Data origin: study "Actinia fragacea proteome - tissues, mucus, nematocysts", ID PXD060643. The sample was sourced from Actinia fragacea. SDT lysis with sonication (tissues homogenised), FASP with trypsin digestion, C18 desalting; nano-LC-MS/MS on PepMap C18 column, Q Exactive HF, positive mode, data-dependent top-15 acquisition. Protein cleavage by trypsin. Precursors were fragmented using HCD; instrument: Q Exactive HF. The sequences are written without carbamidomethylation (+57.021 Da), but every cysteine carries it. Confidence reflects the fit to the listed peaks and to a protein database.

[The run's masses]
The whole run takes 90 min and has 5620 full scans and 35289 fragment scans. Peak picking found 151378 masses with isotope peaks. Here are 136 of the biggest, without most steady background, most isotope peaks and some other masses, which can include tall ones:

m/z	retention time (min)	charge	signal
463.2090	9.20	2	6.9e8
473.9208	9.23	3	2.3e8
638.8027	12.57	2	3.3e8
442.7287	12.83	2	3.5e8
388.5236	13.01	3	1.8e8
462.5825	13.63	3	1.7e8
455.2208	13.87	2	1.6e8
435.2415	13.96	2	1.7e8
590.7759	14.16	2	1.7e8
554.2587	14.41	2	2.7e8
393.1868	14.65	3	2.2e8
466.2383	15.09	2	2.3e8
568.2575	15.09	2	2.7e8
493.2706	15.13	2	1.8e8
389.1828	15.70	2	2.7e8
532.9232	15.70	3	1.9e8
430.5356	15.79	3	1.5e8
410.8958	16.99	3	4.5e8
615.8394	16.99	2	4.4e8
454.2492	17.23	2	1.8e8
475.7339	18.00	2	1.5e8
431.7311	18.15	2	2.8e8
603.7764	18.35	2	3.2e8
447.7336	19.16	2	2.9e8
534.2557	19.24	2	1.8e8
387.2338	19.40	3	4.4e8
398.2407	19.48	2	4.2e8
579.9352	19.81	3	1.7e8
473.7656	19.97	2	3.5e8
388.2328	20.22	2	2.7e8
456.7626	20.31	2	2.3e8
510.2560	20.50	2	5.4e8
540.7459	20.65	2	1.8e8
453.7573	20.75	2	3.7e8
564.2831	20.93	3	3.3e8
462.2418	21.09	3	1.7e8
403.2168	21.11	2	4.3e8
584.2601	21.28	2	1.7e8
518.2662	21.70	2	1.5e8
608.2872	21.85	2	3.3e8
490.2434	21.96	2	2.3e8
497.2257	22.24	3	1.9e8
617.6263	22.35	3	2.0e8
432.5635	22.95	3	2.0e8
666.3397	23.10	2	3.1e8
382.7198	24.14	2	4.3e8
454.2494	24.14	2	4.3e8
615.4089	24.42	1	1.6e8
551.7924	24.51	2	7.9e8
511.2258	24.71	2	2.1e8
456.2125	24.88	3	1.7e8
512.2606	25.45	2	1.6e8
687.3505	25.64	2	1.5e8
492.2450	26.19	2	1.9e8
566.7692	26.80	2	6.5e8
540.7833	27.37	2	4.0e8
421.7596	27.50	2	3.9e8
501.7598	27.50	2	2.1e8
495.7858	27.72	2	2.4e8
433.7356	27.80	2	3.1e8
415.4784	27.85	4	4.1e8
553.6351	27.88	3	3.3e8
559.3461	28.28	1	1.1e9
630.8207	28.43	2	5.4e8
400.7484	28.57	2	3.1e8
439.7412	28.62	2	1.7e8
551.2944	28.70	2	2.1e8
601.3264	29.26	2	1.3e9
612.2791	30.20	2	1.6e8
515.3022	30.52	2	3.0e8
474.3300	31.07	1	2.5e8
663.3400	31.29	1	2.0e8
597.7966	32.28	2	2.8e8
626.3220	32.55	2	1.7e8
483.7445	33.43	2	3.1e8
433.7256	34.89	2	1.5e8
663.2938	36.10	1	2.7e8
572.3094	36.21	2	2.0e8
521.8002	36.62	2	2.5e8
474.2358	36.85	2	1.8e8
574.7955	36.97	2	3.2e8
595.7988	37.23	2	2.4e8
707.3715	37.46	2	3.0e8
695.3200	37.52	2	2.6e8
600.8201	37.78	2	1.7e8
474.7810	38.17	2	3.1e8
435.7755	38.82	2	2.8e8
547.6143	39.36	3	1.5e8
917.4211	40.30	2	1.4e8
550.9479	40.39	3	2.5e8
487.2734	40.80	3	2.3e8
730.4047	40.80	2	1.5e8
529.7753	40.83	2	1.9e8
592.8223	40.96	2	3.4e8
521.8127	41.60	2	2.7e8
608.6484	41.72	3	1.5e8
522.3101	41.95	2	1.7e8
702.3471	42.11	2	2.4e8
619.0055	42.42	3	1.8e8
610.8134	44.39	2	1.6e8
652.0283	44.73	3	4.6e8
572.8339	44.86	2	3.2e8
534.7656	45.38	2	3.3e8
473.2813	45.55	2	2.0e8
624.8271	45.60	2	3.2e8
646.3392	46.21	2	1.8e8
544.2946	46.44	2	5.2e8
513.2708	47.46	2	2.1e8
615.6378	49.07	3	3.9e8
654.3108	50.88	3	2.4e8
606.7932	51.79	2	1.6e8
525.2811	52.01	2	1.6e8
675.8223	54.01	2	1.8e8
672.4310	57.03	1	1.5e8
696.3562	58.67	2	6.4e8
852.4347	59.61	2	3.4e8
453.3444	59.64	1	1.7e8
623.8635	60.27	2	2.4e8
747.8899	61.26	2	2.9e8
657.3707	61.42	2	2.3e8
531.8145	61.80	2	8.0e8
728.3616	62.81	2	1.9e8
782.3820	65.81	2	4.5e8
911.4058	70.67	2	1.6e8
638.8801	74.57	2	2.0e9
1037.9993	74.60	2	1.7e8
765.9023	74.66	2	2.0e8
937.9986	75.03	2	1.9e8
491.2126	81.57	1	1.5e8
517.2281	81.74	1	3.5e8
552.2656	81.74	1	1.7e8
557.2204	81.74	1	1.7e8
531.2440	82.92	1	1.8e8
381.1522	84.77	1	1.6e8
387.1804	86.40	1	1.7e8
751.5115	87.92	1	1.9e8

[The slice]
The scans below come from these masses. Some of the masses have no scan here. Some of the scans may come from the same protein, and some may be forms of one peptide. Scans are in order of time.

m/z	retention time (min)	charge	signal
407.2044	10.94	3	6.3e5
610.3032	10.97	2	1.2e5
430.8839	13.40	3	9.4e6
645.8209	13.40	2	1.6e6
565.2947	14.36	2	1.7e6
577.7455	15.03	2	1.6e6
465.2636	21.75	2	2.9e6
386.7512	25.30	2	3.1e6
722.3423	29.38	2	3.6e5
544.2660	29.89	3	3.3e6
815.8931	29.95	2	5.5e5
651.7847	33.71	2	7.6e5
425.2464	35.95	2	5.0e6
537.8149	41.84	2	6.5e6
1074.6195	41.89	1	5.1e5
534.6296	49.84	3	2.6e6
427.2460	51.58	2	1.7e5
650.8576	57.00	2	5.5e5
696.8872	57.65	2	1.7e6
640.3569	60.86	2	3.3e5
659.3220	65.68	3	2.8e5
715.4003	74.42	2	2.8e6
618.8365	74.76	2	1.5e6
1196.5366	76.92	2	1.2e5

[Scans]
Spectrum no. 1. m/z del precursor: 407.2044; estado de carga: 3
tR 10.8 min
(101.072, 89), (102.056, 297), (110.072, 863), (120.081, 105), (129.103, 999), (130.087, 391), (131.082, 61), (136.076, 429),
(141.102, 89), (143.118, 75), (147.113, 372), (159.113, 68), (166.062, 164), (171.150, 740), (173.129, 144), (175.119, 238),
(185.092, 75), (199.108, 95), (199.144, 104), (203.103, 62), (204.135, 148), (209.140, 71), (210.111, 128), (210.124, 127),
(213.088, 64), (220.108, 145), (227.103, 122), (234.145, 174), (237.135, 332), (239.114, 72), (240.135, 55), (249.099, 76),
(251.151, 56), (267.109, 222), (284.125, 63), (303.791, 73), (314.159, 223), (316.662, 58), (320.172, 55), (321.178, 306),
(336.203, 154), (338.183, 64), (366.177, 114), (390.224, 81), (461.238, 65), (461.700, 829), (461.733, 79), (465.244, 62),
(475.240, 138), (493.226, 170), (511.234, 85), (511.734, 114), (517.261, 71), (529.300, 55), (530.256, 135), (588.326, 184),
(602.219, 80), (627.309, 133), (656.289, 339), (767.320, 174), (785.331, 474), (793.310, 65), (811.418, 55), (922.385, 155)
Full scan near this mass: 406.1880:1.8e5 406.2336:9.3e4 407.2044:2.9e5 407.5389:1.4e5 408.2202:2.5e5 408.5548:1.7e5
Peak assignments: 147.113 y1 +K, 234.145 y2 +S, 321.178 y3 +S, 493.226 y5 +GD, 656.289 y6 +Y, 785.331 y7 +E, 922.385 y8 +H, 461.700 y8^2, 511.234 y9^2 +V, 199.144 b2 +VV, 129.103 y1-H2O, 130.087 y1-NH3, 767.320 y7-H2O, 171.150 a2, 209.140 internal-VH-CO, 237.135 internal-VH, 239.114 internal-HE-CO, 249.099 internal-HE-H2O, 267.109 internal-HE, 336.203 internal-VVH, 366.177 internal-VHE, 465.244 internal-VVHE, 102.056 immonium E, 110.072 immonium H, 136.076 immonium Y
Peptide: VVVHEYGDSSK 0.99
From: Uncharacterized protein LOC116307088 (LOC116307088, A0A6P8J0U0, Actinia tenebrosa)

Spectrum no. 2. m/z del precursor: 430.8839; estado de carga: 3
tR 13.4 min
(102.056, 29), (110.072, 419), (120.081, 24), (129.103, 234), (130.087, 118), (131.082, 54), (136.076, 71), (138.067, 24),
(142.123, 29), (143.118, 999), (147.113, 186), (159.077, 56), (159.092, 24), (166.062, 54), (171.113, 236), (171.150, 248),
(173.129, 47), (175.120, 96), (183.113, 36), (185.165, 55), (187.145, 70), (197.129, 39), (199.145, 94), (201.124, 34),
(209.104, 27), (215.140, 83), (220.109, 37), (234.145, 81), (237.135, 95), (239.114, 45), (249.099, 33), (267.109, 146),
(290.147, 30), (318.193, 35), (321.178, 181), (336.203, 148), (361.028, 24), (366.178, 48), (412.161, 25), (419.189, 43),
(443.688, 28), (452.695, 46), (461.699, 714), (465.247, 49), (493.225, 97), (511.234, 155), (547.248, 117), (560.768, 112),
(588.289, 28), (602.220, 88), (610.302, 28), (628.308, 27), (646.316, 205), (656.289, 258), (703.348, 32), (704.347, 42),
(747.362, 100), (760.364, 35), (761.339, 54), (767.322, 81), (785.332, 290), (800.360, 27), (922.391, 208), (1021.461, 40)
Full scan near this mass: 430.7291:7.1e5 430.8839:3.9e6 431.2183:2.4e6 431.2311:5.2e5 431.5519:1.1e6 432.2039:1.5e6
Relative to scan 1, this peptide measures about 71.04 Da heavier. The peaks in common include that scan's y2, y3, y5, y6, y7, y8, y8^2 and y9^2.
Peak assignments: 147.113 y1 +K, 234.145 y2 +S, 321.178 y3 +S, 493.225 y5 +GD, 656.289 y6 +Y, 785.332 y7 +E, 922.391 y8 +H, 461.699 y8^2, 1021.461 y9 +V, 511.234 y9^2, 560.768 y10^2 +V, 610.302 y11^2 +V, 171.113 b2 +AV, 129.103 y1-H2O, 130.087 y1-NH3, 767.322 y7-H2O, 452.695 y8-H2O^2, 143.118 a2, 171.150 internal-VV-CO, 199.145 internal-VV, 237.135 internal-VH, 239.114 internal-HE-CO, 249.099 internal-HE-H2O, 267.109 internal-HE, 336.203 internal-VVH, 366.178 internal-VHE, 465.247 internal-VVHE, 102.056 immonium E, 110.072 immonium H, 136.076 immonium Y
Peptide: AVVVHEYGDSSK 0.99
From: Uncharacterized protein LOC116307088 (LOC116307088, A0A6P8J0U0, Actinia tenebrosa)

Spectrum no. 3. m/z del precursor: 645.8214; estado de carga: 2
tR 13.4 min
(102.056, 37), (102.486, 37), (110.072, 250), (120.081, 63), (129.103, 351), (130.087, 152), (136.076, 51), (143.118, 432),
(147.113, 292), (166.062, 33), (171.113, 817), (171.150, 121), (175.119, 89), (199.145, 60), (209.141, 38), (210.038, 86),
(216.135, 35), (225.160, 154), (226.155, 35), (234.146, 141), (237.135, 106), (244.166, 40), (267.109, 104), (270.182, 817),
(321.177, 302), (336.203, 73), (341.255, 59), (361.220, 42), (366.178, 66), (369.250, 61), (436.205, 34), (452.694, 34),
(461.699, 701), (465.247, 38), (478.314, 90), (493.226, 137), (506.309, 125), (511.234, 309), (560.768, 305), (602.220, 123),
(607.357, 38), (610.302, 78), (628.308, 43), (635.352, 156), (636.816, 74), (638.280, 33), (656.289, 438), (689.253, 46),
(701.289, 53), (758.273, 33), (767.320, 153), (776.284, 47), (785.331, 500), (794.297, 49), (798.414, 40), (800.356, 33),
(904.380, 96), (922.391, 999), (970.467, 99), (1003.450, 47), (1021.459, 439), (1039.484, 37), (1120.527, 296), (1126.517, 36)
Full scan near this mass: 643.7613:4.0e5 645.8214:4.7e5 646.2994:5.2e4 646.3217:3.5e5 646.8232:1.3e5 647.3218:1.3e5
Same neutral mass as scan 2, at another charge and at about the same time. The peaks in common include scan 2's y6, y7, y8, y8^2, y9, y9^2, y10^2 and y11^2.
Peak assignments: 147.113 y1 +K, 234.146 y2 +S, 321.177 y3 +S, 436.205 y4 +D, 493.226 y5 +G, 656.289 y6 +Y, 785.331 y7 +E, 922.391 y8 +H, 461.699 y8^2, 1021.459 y9 +V, 511.234 y9^2, 1120.527 y10 +V, 560.768 y10^2, 610.302 y11^2 +V, 171.113 b2 +AV, 270.182 b3 +V, 369.250 b4 +V, 506.309 b5 +H, 635.352 b6 +E, 798.414 b7 +Y, 970.467 b9 +GD, 129.103 y1-H2O, 130.087 y1-NH3, 216.135 y2-H2O, 638.280 y6-H2O, 767.320 y7-H2O, 904.380 y8-H2O, 452.694 y8-H2O^2, 1003.450 y9-H2O, 1039.484 b10-H2O, 1126.517 b11-H2O, 143.118 a2, 341.255 a4, 478.314 a5, 607.357 a6, 636.816 p-H2O^2, 171.150 internal-VV-CO, 199.145 internal-VV, 209.141 internal-VH-CO, 237.135 internal-VH, 267.109 internal-HE, 336.203 internal-VVH, 366.178 internal-VHE, 465.247 internal-VVHE, 102.056 immonium E, 110.072 immonium H, 136.076 immonium Y
Peptide: AVVVHEYGDSSK 0.99
From: Uncharacterized protein LOC116307088 (LOC116307088, A0A6P8J0U0, Actinia tenebrosa)

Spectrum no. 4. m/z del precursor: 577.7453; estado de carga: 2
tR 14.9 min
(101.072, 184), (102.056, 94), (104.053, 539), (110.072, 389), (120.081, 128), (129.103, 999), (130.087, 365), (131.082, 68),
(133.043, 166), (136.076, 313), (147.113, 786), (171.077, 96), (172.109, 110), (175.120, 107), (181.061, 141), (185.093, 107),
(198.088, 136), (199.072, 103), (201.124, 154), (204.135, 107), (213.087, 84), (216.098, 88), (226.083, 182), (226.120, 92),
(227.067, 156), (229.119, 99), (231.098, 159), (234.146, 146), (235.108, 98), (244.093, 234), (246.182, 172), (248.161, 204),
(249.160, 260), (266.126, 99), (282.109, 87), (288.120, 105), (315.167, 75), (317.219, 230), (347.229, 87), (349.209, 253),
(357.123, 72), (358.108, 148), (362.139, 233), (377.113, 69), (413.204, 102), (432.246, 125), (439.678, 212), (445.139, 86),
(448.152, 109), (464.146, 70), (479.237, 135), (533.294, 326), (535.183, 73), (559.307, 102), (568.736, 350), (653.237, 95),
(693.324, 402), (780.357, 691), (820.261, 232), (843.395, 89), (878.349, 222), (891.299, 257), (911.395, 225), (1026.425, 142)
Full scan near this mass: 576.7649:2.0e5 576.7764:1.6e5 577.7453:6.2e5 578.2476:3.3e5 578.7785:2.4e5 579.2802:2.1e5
Peak assignments: 147.113 y1 +K, 246.182 y2 +V, 317.219 y3 +A, 432.246 y4 +D, 533.294 y5 +T, 693.324 y6 +C, 780.357 y7 +S, 911.395 y8 +M, 1026.425 y9 +D, 244.093 b2 +QD, 129.103 y1-H2O, 130.087 y1-NH3, 226.083 b2-H2O, 227.067 b2-NH3, 357.123 b3-H2O, 358.108 b3-NH3, 445.139 b4-NH3, 820.261 b7-H2O, 891.299 b8-H2O, 101.072 a1, 216.098 a2, 568.736 p-H2O^2, 288.120 internal-TDA, 377.113 internal-CTD, 448.152 internal-CTDA, 464.146 internal-SCTD, 104.053 immonium M, 133.043 immonium C(cam)
Peptide: QDMSCTDAVK 0.99
From: Proteasome subunit alpha type (LOC116300544, A0A6P8IEI2, Actinia tenebrosa)

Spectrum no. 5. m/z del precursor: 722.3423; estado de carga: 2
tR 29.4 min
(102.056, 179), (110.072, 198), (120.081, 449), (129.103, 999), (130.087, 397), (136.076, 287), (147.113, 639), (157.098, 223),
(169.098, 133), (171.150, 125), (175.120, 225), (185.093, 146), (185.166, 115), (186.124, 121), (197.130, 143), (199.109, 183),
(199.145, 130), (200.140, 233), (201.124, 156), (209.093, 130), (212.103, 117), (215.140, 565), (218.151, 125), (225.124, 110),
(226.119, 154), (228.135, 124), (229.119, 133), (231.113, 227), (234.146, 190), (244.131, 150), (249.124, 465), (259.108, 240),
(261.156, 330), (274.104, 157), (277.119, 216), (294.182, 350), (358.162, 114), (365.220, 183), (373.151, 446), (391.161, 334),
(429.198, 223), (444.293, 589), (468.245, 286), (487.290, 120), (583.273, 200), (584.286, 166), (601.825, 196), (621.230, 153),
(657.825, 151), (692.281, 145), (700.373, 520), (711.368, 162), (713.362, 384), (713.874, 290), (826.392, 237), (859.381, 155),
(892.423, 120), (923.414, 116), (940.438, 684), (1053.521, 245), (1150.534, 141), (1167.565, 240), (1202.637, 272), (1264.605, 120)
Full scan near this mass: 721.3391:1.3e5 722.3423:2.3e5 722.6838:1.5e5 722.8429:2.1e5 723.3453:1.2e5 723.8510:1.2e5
Peak assignments: none made
Peptide: no peptide assigned

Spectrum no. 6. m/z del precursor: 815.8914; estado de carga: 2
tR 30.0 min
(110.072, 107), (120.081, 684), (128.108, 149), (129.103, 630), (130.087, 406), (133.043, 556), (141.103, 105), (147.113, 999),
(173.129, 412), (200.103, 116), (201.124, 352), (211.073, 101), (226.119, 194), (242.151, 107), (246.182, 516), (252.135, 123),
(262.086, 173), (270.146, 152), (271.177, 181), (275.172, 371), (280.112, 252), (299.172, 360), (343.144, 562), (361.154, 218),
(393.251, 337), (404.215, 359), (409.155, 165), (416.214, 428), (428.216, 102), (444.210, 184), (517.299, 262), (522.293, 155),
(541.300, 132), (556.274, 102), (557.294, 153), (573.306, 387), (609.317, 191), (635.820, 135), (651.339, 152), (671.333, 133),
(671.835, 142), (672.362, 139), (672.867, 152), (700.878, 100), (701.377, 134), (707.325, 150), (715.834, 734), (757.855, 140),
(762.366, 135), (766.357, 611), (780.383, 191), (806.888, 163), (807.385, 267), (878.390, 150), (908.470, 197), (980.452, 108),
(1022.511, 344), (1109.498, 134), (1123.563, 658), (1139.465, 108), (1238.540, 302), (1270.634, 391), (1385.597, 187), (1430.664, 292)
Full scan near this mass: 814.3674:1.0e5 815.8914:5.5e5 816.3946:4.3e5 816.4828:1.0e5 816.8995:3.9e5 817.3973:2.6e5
Peak assignments: 147.113 y1 +K, 246.182 y2 +V, 393.251 y3 +F, 522.293 y4 +E, 651.339 y5 +E, 780.383 y6 +E, 908.470 y7 +K, 1022.511 y8 +N, 1123.563 y9 +T, 1270.634 y10 +F, 635.820 y10^2, 1430.664 y11 +C, 715.834 y11^2, 766.357 y12^2 +T, 201.124 b2 +VT, 361.154 b3 +C, 980.452 b8, 1109.498 b9 +E, 1238.540 b10 +E, 1385.597 b11 +F, 129.103 y1-H2O, 130.087 y1-NH3, 762.366 y6-H2O, 707.325 y11-NH3^2, 757.855 y12-NH3^2, 343.144 b3-H2O, 173.129 a2, 806.888 p-H2O^2, 807.385 p-NH3^2, 262.086 internal-TC, 409.155 internal-TCF, 120.081 immonium F, 133.043 immonium C(cam)
Peptide: VTCFTNKEEEFVK 0.99
From: Glyoxalase 3-like (LOC116288450, A0A6P8HEU5, Actinia tenebrosa)

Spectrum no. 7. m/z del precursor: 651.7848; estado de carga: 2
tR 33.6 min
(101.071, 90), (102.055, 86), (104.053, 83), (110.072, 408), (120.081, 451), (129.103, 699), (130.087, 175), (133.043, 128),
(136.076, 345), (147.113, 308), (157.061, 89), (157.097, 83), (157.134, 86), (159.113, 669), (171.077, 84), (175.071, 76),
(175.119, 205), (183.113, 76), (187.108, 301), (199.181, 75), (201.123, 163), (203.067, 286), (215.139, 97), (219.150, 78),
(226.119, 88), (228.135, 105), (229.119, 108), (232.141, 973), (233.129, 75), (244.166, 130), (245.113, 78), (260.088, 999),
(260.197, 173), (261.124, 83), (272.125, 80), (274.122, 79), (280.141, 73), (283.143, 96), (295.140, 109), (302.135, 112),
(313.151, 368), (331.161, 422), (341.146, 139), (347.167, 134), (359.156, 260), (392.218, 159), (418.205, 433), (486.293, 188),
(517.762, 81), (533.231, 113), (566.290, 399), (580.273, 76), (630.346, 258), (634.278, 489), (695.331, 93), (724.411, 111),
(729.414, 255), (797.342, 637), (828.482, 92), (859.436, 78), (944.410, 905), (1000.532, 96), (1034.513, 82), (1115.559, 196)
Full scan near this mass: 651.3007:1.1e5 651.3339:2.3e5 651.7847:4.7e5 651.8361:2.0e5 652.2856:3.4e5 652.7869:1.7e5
Peak assignments: 175.119 y1 +R, 232.141 y2 +G, 347.167 y3 +N[Deamidated], 418.205 y4 +A, 533.231 y5 +D, 634.278 y6 +T, 797.342 y7 +Y, 944.410 y8 +F, 203.067 b2 +SD, 260.088 b3 +G, 359.156 b4 +V, 341.146 b4-H2O, 175.071 a2, 331.161 a4, 129.103 internal-GV-CO, 157.097 internal-GV, 272.125 internal-DGV, 120.081 immonium F, 136.076 immonium Y
Peptide: SDGVFYTDAN[Deamidated]GR 0.99
From: Alpha-mannosidase (LOC116289045, A0A6P8HGV7, Actinia tenebrosa)

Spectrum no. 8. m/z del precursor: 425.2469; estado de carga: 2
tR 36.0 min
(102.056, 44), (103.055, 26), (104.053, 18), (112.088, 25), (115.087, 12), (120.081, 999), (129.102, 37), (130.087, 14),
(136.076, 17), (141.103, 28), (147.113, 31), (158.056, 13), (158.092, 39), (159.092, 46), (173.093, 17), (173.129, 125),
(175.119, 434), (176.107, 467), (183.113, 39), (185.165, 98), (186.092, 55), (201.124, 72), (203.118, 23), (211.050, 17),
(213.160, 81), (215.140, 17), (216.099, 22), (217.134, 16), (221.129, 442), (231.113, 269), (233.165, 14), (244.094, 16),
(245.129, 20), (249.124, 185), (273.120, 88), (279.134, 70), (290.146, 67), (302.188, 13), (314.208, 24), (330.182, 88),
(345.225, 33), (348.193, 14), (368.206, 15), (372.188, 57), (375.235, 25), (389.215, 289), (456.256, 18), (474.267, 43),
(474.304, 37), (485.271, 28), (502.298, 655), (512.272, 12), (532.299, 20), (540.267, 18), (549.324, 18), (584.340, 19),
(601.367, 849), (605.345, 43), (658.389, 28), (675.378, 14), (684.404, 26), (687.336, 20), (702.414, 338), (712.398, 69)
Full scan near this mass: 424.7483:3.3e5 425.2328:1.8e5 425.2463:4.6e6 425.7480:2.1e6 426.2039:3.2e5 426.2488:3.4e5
Peak assignments: 175.119 y1 +R, 290.146 y2 +D, 389.215 y3 +V, 502.298 y4 +L, 601.367 y5 +V, 702.414 y6 +T, 249.124 b2 +FT, 348.193 b3 +V, 675.378 b6 +LVD, 158.092 y1-NH3, 273.120 y2-NH3, 372.188 y3-NH3, 485.271 y4-NH3, 584.340 y5-NH3, 684.404 y6-H2O, 231.113 b2-H2O, 330.182 b3-H2O, 221.129 a2, 173.129 internal-TV-CO, 183.113 internal-TV-H2O, 185.165 internal-VL-CO, 201.124 internal-TV, 213.160 internal-VL, 314.208 internal-TVL, 112.088 immonium R-NH3, 120.081 immonium F
Peptide: FTVLVDR 0.99
From: Alpha-mannosidase (LOC116289045, A0A6P8HGV7, Actinia tenebrosa)

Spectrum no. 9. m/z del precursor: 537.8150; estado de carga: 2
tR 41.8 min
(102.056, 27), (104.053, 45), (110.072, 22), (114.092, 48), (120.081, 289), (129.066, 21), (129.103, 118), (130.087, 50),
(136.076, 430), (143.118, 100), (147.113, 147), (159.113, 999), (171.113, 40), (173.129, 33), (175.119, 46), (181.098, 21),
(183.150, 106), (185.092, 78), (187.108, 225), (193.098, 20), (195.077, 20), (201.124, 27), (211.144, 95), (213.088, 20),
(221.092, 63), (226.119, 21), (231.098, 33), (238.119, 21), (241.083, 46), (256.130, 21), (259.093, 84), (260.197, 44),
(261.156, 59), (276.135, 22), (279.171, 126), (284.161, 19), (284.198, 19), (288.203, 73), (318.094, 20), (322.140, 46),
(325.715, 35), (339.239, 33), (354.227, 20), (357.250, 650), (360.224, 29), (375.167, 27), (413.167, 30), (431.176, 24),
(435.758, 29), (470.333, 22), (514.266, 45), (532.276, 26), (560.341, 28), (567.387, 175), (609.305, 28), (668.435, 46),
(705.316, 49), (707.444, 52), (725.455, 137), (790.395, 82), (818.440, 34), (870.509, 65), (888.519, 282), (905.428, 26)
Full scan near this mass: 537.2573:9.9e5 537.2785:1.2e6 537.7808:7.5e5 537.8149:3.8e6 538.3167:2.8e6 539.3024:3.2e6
Peak assignments: 147.113 y1 +K, 260.197 y2 +L, 357.250 y3 +P, 470.333 y4 +I, 567.387 y5 +P, 284.198 y5^2, 668.435 y6 +T, 725.455 y7 +G, 888.519 y8 +Y, 187.108 b2 +SV, 129.103 y1-H2O, 130.087 y1-NH3, 339.239 y3-H2O, 325.715 y6-H2O^2, 707.444 y7-H2O, 354.227 y7-H2O^2, 870.509 y8-H2O, 435.758 y8-H2O^2, 159.113 a2, 183.150 internal-PI-CO, 193.098 internal-YG-CO, 211.144 internal-PI, 221.092 internal-YG, 238.119 internal-GTP-H2O, 256.130 internal-GTP, 322.140 internal-YGT, 136.076 immonium Y
Peptide: SVYGTPIPLK 0.99
From: Proteasome subunit alpha type (LOC116300544, A0A6P8IEI2, Actinia tenebrosa)

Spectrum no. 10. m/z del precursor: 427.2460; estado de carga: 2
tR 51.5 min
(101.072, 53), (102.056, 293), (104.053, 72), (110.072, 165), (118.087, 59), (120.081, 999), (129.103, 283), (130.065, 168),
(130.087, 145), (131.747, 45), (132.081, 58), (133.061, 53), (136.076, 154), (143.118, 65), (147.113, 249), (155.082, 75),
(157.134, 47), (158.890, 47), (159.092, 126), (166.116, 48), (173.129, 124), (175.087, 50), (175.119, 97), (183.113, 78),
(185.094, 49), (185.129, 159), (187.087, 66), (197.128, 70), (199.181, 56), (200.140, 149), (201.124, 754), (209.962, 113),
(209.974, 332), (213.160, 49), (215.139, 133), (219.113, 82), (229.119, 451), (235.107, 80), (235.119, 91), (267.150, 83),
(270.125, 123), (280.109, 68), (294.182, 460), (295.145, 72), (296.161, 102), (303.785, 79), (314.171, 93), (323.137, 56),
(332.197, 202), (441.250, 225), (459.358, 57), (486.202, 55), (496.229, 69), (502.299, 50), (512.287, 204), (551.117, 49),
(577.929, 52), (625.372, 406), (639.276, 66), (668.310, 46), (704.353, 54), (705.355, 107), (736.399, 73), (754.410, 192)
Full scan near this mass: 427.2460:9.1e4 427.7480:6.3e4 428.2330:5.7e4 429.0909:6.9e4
Peak assignments: 147.113 y1 +K, 294.182 y2 +F, 441.250 y3 +F, 512.287 y4 +A, 625.372 y5 +I, 754.410 y6 +E, 229.119 b2 +VE, 129.103 y1-H2O, 130.087 y1-NH3, 736.399 y6-H2O, 201.124 a2, 157.134 internal-IA-CO, 185.129 internal-IA, 219.113 internal-AF, 267.150 internal-FF-CO, 295.145 internal-FF, 296.161 internal-EIA-H2O, 314.171 internal-EIA, 332.197 internal-IAF, 102.056 immonium E, 120.081 immonium F
Peptide: VEIAFFK 0.99
From: Alpha-mannosidase (LOC116289045, A0A6P8HGV7, Actinia tenebrosa)

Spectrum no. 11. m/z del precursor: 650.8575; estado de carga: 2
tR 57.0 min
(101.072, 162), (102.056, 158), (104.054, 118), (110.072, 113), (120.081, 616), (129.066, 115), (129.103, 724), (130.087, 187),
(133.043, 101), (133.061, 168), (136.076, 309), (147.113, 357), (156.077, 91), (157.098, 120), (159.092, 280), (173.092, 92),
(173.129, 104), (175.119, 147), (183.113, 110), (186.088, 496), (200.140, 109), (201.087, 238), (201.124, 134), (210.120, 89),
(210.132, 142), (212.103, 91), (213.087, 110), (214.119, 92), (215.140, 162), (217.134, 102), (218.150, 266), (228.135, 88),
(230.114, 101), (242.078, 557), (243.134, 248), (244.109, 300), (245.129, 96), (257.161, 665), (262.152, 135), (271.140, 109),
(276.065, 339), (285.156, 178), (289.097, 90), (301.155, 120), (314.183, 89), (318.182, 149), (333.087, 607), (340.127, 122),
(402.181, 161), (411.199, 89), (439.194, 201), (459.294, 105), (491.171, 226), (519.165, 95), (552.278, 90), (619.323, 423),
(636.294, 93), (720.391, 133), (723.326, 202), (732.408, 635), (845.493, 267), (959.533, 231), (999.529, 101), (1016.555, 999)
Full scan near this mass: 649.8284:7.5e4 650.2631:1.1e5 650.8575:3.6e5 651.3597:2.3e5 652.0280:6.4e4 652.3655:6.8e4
Peak assignments: 147.113 y1 +K, 218.150 y2 +A, 459.294 y4 +QL, 619.323 y5 +C, 732.408 y6 +L, 845.493 y7 +L, 959.533 y8 +N, 1016.555 y9 +G, 129.066 b2 +AG, 186.088 b3 +G, 285.156 b4 +V, 129.103 y1-H2O, 130.087 y1-NH3, 200.140 y2-H2O, 201.124 y2-NH3, 999.529 y9-NH3, 439.194 b6-NH3, 552.278 b7-NH3, 101.072 a2, 257.161 a4, 214.119 internal-GGV, 271.140 internal-VGN, 402.181 internal-LCQ, 133.043 immonium C(cam)
Peptide: AGGVGNLLCQLAK 0.99
From: Uncharacterized protein LOC116307088 (LOC116307088, A0A6P8J0U0, Actinia tenebrosa)

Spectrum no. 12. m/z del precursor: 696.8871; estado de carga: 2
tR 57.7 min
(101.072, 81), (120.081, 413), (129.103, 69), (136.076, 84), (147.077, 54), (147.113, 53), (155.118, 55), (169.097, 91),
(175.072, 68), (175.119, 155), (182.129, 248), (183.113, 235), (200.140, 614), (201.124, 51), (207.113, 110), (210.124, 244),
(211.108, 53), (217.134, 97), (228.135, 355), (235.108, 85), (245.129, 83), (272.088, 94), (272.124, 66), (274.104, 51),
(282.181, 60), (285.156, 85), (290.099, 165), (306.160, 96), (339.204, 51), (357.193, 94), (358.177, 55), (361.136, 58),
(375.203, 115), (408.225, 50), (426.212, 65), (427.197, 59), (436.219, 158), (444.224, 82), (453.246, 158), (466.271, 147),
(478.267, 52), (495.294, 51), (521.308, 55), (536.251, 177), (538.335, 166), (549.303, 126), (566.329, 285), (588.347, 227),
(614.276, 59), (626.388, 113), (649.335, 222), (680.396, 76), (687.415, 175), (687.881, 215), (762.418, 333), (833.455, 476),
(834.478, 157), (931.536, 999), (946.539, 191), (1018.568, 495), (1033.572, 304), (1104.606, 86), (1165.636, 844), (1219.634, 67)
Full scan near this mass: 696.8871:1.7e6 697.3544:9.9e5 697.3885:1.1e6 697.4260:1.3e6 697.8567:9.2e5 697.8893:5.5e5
Peak assignments: 175.119 y1 +R, 588.347 y5, 687.415 y6 +V, 834.478 y7 +F, 931.536 y8 +P, 466.271 y8^2, 1018.568 y9 +S, 1165.636 y10 +F, 228.135 b2 +QV, 375.203 b3 +F, 210.124 b2-H2O, 211.108 b2-NH3, 357.193 b3-H2O, 358.177 b3-NH3, 444.224 b4-H2O, 101.072 a1, 200.140 a2, 687.881 p-H2O^2, 207.113 internal-FS-CO, 217.134 internal-PF-CO, 235.108 internal-FS, 245.129 internal-PF, 120.081 immonium F
Peptide: QVFSPFVSQVVR 0.99
From: Alpha-mannosidase (LOC116289045, A0A6P8HGV7, Actinia tenebrosa)

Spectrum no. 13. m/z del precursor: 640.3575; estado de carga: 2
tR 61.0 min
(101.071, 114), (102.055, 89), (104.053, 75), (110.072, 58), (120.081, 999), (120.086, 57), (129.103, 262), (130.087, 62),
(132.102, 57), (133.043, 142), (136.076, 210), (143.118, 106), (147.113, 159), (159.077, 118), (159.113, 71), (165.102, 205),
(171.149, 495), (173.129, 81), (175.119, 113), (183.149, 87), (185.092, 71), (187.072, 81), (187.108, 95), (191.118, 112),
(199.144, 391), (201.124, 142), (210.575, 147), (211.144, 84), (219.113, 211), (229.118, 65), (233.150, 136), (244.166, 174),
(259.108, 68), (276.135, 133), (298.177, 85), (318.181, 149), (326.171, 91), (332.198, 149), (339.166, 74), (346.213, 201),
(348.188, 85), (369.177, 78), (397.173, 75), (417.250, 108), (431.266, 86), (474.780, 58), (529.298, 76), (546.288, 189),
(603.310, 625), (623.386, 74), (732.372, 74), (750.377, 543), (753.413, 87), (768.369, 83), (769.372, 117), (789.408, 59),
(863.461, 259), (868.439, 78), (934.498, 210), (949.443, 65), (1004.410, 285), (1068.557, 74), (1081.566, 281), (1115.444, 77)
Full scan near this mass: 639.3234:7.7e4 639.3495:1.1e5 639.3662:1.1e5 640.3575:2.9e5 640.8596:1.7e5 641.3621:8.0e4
Peak assignments: 147.113 y1 +K, 348.188 y4 +GSG, 546.288 y6 +PT, 603.310 y7 +G, 750.377 y8 +F, 863.461 y9 +L, 934.498 y10 +A, 1081.566 y11 +F, 199.144 b2 +VV, 346.213 b3 +F, 417.250 b4 +A, 129.103 y1-H2O, 130.087 y1-NH3, 187.108 y2-NH3, 732.372 y8-H2O, 171.149 a2, 159.077 internal-TG, 191.118 internal-FA-CO, 219.113 internal-FA, 318.181 internal-VFA, 332.198 internal-FAL, 431.266 internal-VFAL, 120.081 immonium F
Peptide: VVFALFGPTGSGK 0.99
From: Uncharacterized protein LOC116293368 (LOC116293368, A0A6P8HNP7, Actinia tenebrosa)

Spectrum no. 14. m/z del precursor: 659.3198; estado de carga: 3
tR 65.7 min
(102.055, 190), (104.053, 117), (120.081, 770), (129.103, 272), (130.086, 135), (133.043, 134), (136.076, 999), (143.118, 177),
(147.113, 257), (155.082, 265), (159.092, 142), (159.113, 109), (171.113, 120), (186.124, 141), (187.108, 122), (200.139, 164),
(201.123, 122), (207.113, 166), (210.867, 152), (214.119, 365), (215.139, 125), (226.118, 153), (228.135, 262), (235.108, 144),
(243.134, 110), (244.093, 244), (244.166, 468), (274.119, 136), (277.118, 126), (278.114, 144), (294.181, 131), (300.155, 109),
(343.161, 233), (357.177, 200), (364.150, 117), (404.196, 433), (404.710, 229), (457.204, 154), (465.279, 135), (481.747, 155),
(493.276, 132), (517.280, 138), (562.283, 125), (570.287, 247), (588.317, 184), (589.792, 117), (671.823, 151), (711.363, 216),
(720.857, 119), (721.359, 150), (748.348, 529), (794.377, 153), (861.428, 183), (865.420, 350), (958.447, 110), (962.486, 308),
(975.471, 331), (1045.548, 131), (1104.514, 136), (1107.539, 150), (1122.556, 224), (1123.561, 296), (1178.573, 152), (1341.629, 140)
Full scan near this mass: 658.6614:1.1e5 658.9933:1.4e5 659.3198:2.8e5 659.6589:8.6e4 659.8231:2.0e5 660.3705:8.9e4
Peak assignments: 794.377 y6, 865.420 y7 +A, 1107.539 y9 +EL, 1178.573 y10 +A, 589.792 y10^2, 1341.629 y11 +Y, 720.857 y12^2 +V, 300.155 internal-LAD, 364.150 internal-YAE, 102.055 immonium E, 120.081 immonium F, 136.076 immonium Y, 721.359 y12^2 13C
Peptide: SGYN[Deamidated]IVYAELADFDKNR 0.70 or none of these 0.30
From: Uncharacterized protein LOC116287767 isoform X1 (LOC116287767, A0A6P8H4F4, Actinia tenebrosa), if the peptide is right

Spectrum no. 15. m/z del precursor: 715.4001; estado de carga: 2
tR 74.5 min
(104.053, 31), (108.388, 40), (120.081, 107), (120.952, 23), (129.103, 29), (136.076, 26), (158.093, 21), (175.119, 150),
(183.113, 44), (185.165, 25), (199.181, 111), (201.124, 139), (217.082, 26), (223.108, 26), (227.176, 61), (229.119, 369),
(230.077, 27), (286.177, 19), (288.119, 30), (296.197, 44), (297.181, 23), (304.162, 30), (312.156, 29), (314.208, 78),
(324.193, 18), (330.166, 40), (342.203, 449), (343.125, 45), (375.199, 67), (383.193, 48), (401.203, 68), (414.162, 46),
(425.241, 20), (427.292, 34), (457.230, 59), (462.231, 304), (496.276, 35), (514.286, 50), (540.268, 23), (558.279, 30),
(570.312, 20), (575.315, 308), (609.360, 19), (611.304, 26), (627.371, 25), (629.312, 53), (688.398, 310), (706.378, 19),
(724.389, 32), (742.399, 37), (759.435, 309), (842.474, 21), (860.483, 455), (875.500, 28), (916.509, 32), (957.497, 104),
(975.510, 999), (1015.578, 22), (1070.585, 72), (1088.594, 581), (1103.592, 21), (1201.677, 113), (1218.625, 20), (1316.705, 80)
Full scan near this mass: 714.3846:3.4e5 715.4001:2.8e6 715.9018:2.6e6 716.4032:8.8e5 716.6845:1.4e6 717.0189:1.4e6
Peak assignments: 175.119 y1 +R, 304.162 y2 +E, 375.199 y3 +A, 462.231 y4 +S, 575.315 y5 +L, 688.398 y6 +L, 759.435 y7 +A, 860.483 y8 +T, 975.510 y9 +D, 1088.594 y10 +L, 1201.677 y11 +I, 1316.705 y12 +D, 229.119 b2 +LD, 342.203 b3 +I, 570.312 b5 +LD, 742.399 b7 +TA, 158.093 y1-NH3, 842.474 y8-H2O, 957.497 y9-H2O, 1070.585 y10-H2O, 324.193 b3-H2O, 724.389 b7-H2O, 201.124 a2, 314.208 a3, 199.181 internal-IL-CO, 217.082 internal-DT, 227.176 internal-IL, 286.177 internal-TAL, 288.119 internal-DTA, 312.156 internal-LDT-H2O, 330.166 internal-LDT, 401.203 internal-LDTA, 457.230 internal-DILD
Peptide: LDILDTALLSAER 0.99
From: Uncharacterized protein LOC116293368 (LOC116293368, A0A6P8HNP7, Actinia tenebrosa)

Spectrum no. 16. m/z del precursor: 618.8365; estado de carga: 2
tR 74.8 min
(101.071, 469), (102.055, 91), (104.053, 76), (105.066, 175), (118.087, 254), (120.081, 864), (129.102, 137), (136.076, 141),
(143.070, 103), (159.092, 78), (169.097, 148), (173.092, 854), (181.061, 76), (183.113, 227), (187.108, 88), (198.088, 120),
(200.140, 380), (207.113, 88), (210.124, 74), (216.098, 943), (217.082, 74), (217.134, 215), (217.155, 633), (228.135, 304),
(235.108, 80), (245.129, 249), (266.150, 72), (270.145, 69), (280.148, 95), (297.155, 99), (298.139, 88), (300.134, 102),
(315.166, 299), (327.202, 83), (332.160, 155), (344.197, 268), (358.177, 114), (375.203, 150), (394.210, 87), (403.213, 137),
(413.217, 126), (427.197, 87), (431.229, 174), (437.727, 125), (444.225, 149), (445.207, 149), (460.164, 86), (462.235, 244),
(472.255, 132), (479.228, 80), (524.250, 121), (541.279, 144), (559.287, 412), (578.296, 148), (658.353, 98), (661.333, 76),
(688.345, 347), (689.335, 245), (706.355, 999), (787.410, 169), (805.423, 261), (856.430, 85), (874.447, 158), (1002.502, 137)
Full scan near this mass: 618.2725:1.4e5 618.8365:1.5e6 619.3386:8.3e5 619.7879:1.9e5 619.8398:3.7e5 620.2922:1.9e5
Peak assignments: 118.087 y1 +V, 217.155 y2 +V, 228.135 b2 +QV, 375.203 b3 +F, 462.235 b4 +S, 559.287 b5 +P, 706.355 b6 +F, 805.423 b7 +V, 327.202 y3-H2O, 210.124 b2-H2O, 358.177 b3-NH3, 444.225 b4-H2O, 445.207 b4-NH3, 541.279 b5-H2O, 688.345 b6-H2O, 689.335 b6-NH3, 787.410 b7-H2O, 874.447 b8-H2O, 1002.502 b9-H2O, 101.071 a1, 200.140 a2, 169.097 internal-VS-H2O, 187.108 internal-VS, 198.088 internal-SQ-H2O, 207.113 internal-FS-CO, 216.098 internal-SQ, 217.134 internal-PF-CO, 235.108 internal-FS, 245.129 internal-PF, 297.155 internal-VSQ-H2O, 315.166 internal-VSQ, 332.160 internal-FSP, 344.197 internal-PFV, 431.229 internal-VFSP, 479.228 internal-FSPF, 658.353 internal-PFVSQV, 120.081 immonium F
Peptide: QVFSPFVSQVV 0.99
From: Alpha-mannosidase (LOC116289045, A0A6P8HGV7, Actinia tenebrosa)

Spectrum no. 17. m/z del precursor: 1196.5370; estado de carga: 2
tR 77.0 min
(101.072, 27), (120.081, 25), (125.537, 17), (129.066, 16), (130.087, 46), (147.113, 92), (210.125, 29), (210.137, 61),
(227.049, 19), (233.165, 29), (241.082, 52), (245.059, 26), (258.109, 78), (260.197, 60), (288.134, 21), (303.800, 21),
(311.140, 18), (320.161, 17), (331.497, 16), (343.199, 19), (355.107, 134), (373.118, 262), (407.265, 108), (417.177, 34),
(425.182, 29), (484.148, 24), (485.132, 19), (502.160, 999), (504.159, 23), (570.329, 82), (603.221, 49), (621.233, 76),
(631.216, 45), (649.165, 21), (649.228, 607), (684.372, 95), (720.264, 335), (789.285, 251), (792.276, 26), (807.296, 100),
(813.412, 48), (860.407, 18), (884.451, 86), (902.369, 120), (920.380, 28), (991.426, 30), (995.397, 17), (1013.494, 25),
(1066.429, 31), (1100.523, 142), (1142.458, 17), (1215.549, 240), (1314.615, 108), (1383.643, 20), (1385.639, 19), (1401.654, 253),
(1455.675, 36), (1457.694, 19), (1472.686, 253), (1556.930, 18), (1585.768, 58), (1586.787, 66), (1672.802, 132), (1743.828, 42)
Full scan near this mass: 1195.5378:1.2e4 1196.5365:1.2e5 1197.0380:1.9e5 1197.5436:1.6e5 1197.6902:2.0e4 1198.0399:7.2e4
Peak assignments: none made
Peptide: no peptide assigned

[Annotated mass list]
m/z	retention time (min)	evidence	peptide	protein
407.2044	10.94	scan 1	VVVHEYGDSSK	Uncharacterized protein LOC116307088 (A0A6P8J0U0)
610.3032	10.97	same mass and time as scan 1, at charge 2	VVVHEYGDSSK	Uncharacterized protein LOC116307088 (A0A6P8J0U0)
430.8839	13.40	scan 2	AVVVHEYGDSSK	Uncharacterized protein LOC116307088 (A0A6P8J0U0)
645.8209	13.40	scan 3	AVVVHEYGDSSK	Uncharacterized protein LOC116307088 (A0A6P8J0U0)
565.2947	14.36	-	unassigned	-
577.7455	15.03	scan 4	QDMSCTDAVK	Proteasome subunit alpha type (A0A6P8IEI2)
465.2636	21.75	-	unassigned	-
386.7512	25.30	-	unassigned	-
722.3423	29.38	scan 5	unassigned	-
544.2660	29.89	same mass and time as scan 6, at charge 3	VTCFTNKEEEFVK	Glyoxalase 3-like (A0A6P8HEU5)
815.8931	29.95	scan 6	VTCFTNKEEEFVK	Glyoxalase 3-like (A0A6P8HEU5)
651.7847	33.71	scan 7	SDGVFYTDAN[Deamidated]GR	Alpha-mannosidase (A0A6P8HGV7)
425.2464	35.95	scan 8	FTVLVDR	Alpha-mannosidase (A0A6P8HGV7)
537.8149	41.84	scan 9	SVYGTPIPLK	Proteasome subunit alpha type (A0A6P8IEI2)
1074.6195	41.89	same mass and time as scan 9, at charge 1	SVYGTPIPLK	Proteasome subunit alpha type (A0A6P8IEI2)
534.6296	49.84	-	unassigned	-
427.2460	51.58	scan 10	VEIAFFK	Alpha-mannosidase (A0A6P8HGV7)
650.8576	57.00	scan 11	AGGVGNLLCQLAK	Uncharacterized protein LOC116307088 (A0A6P8J0U0)
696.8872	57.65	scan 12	QVFSPFVSQVVR	Alpha-mannosidase (A0A6P8HGV7)
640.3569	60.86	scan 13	VVFALFGPTGSGK	Uncharacterized protein LOC116293368 (A0A6P8HNP7)
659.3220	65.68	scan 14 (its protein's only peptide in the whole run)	SGYN[Deamidated]IVYAELADFDKNR (uncertain)	Uncharacterized protein LOC116287767 isoform X1 (A0A6P8H4F4), if the peptide is right (rests on one peptide)
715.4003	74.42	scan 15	LDILDTALLSAER	Uncharacterized protein LOC116293368 (A0A6P8HNP7)
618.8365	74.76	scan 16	QVFSPFVSQVV	Alpha-mannosidase (A0A6P8HGV7)
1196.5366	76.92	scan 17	unassigned	-

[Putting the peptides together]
- Scans 1, 2, 3 and 11: 3 peptides of Uncharacterized protein LOC116307088 (LOC116307088, A0A6P8J0U0, Actinia tenebrosa). These scans cover residues 33-44 and 180-192 of its 354 residues.
- Scans 4 and 9: 2 peptides of Proteasome subunit alpha type (LOC116300544, A0A6P8IEI2, Actinia tenebrosa). These scans cover residues 101-110 and 182-191 of its 254 residues.
- Scans 7, 8, 10, 12 and 16: 5 peptides of Alpha-mannosidase (LOC116289045, A0A6P8HGV7, Actinia tenebrosa). These scans cover residues 95-101, 678-689, 726-737 and 778-784 of its 1006 residues.
- Scans 13 and 15: 2 peptides of Uncharacterized protein LOC116293368 (LOC116293368, A0A6P8HNP7, Actinia tenebrosa). These scans cover residues 130-142 and 336-348 of its 443 residues.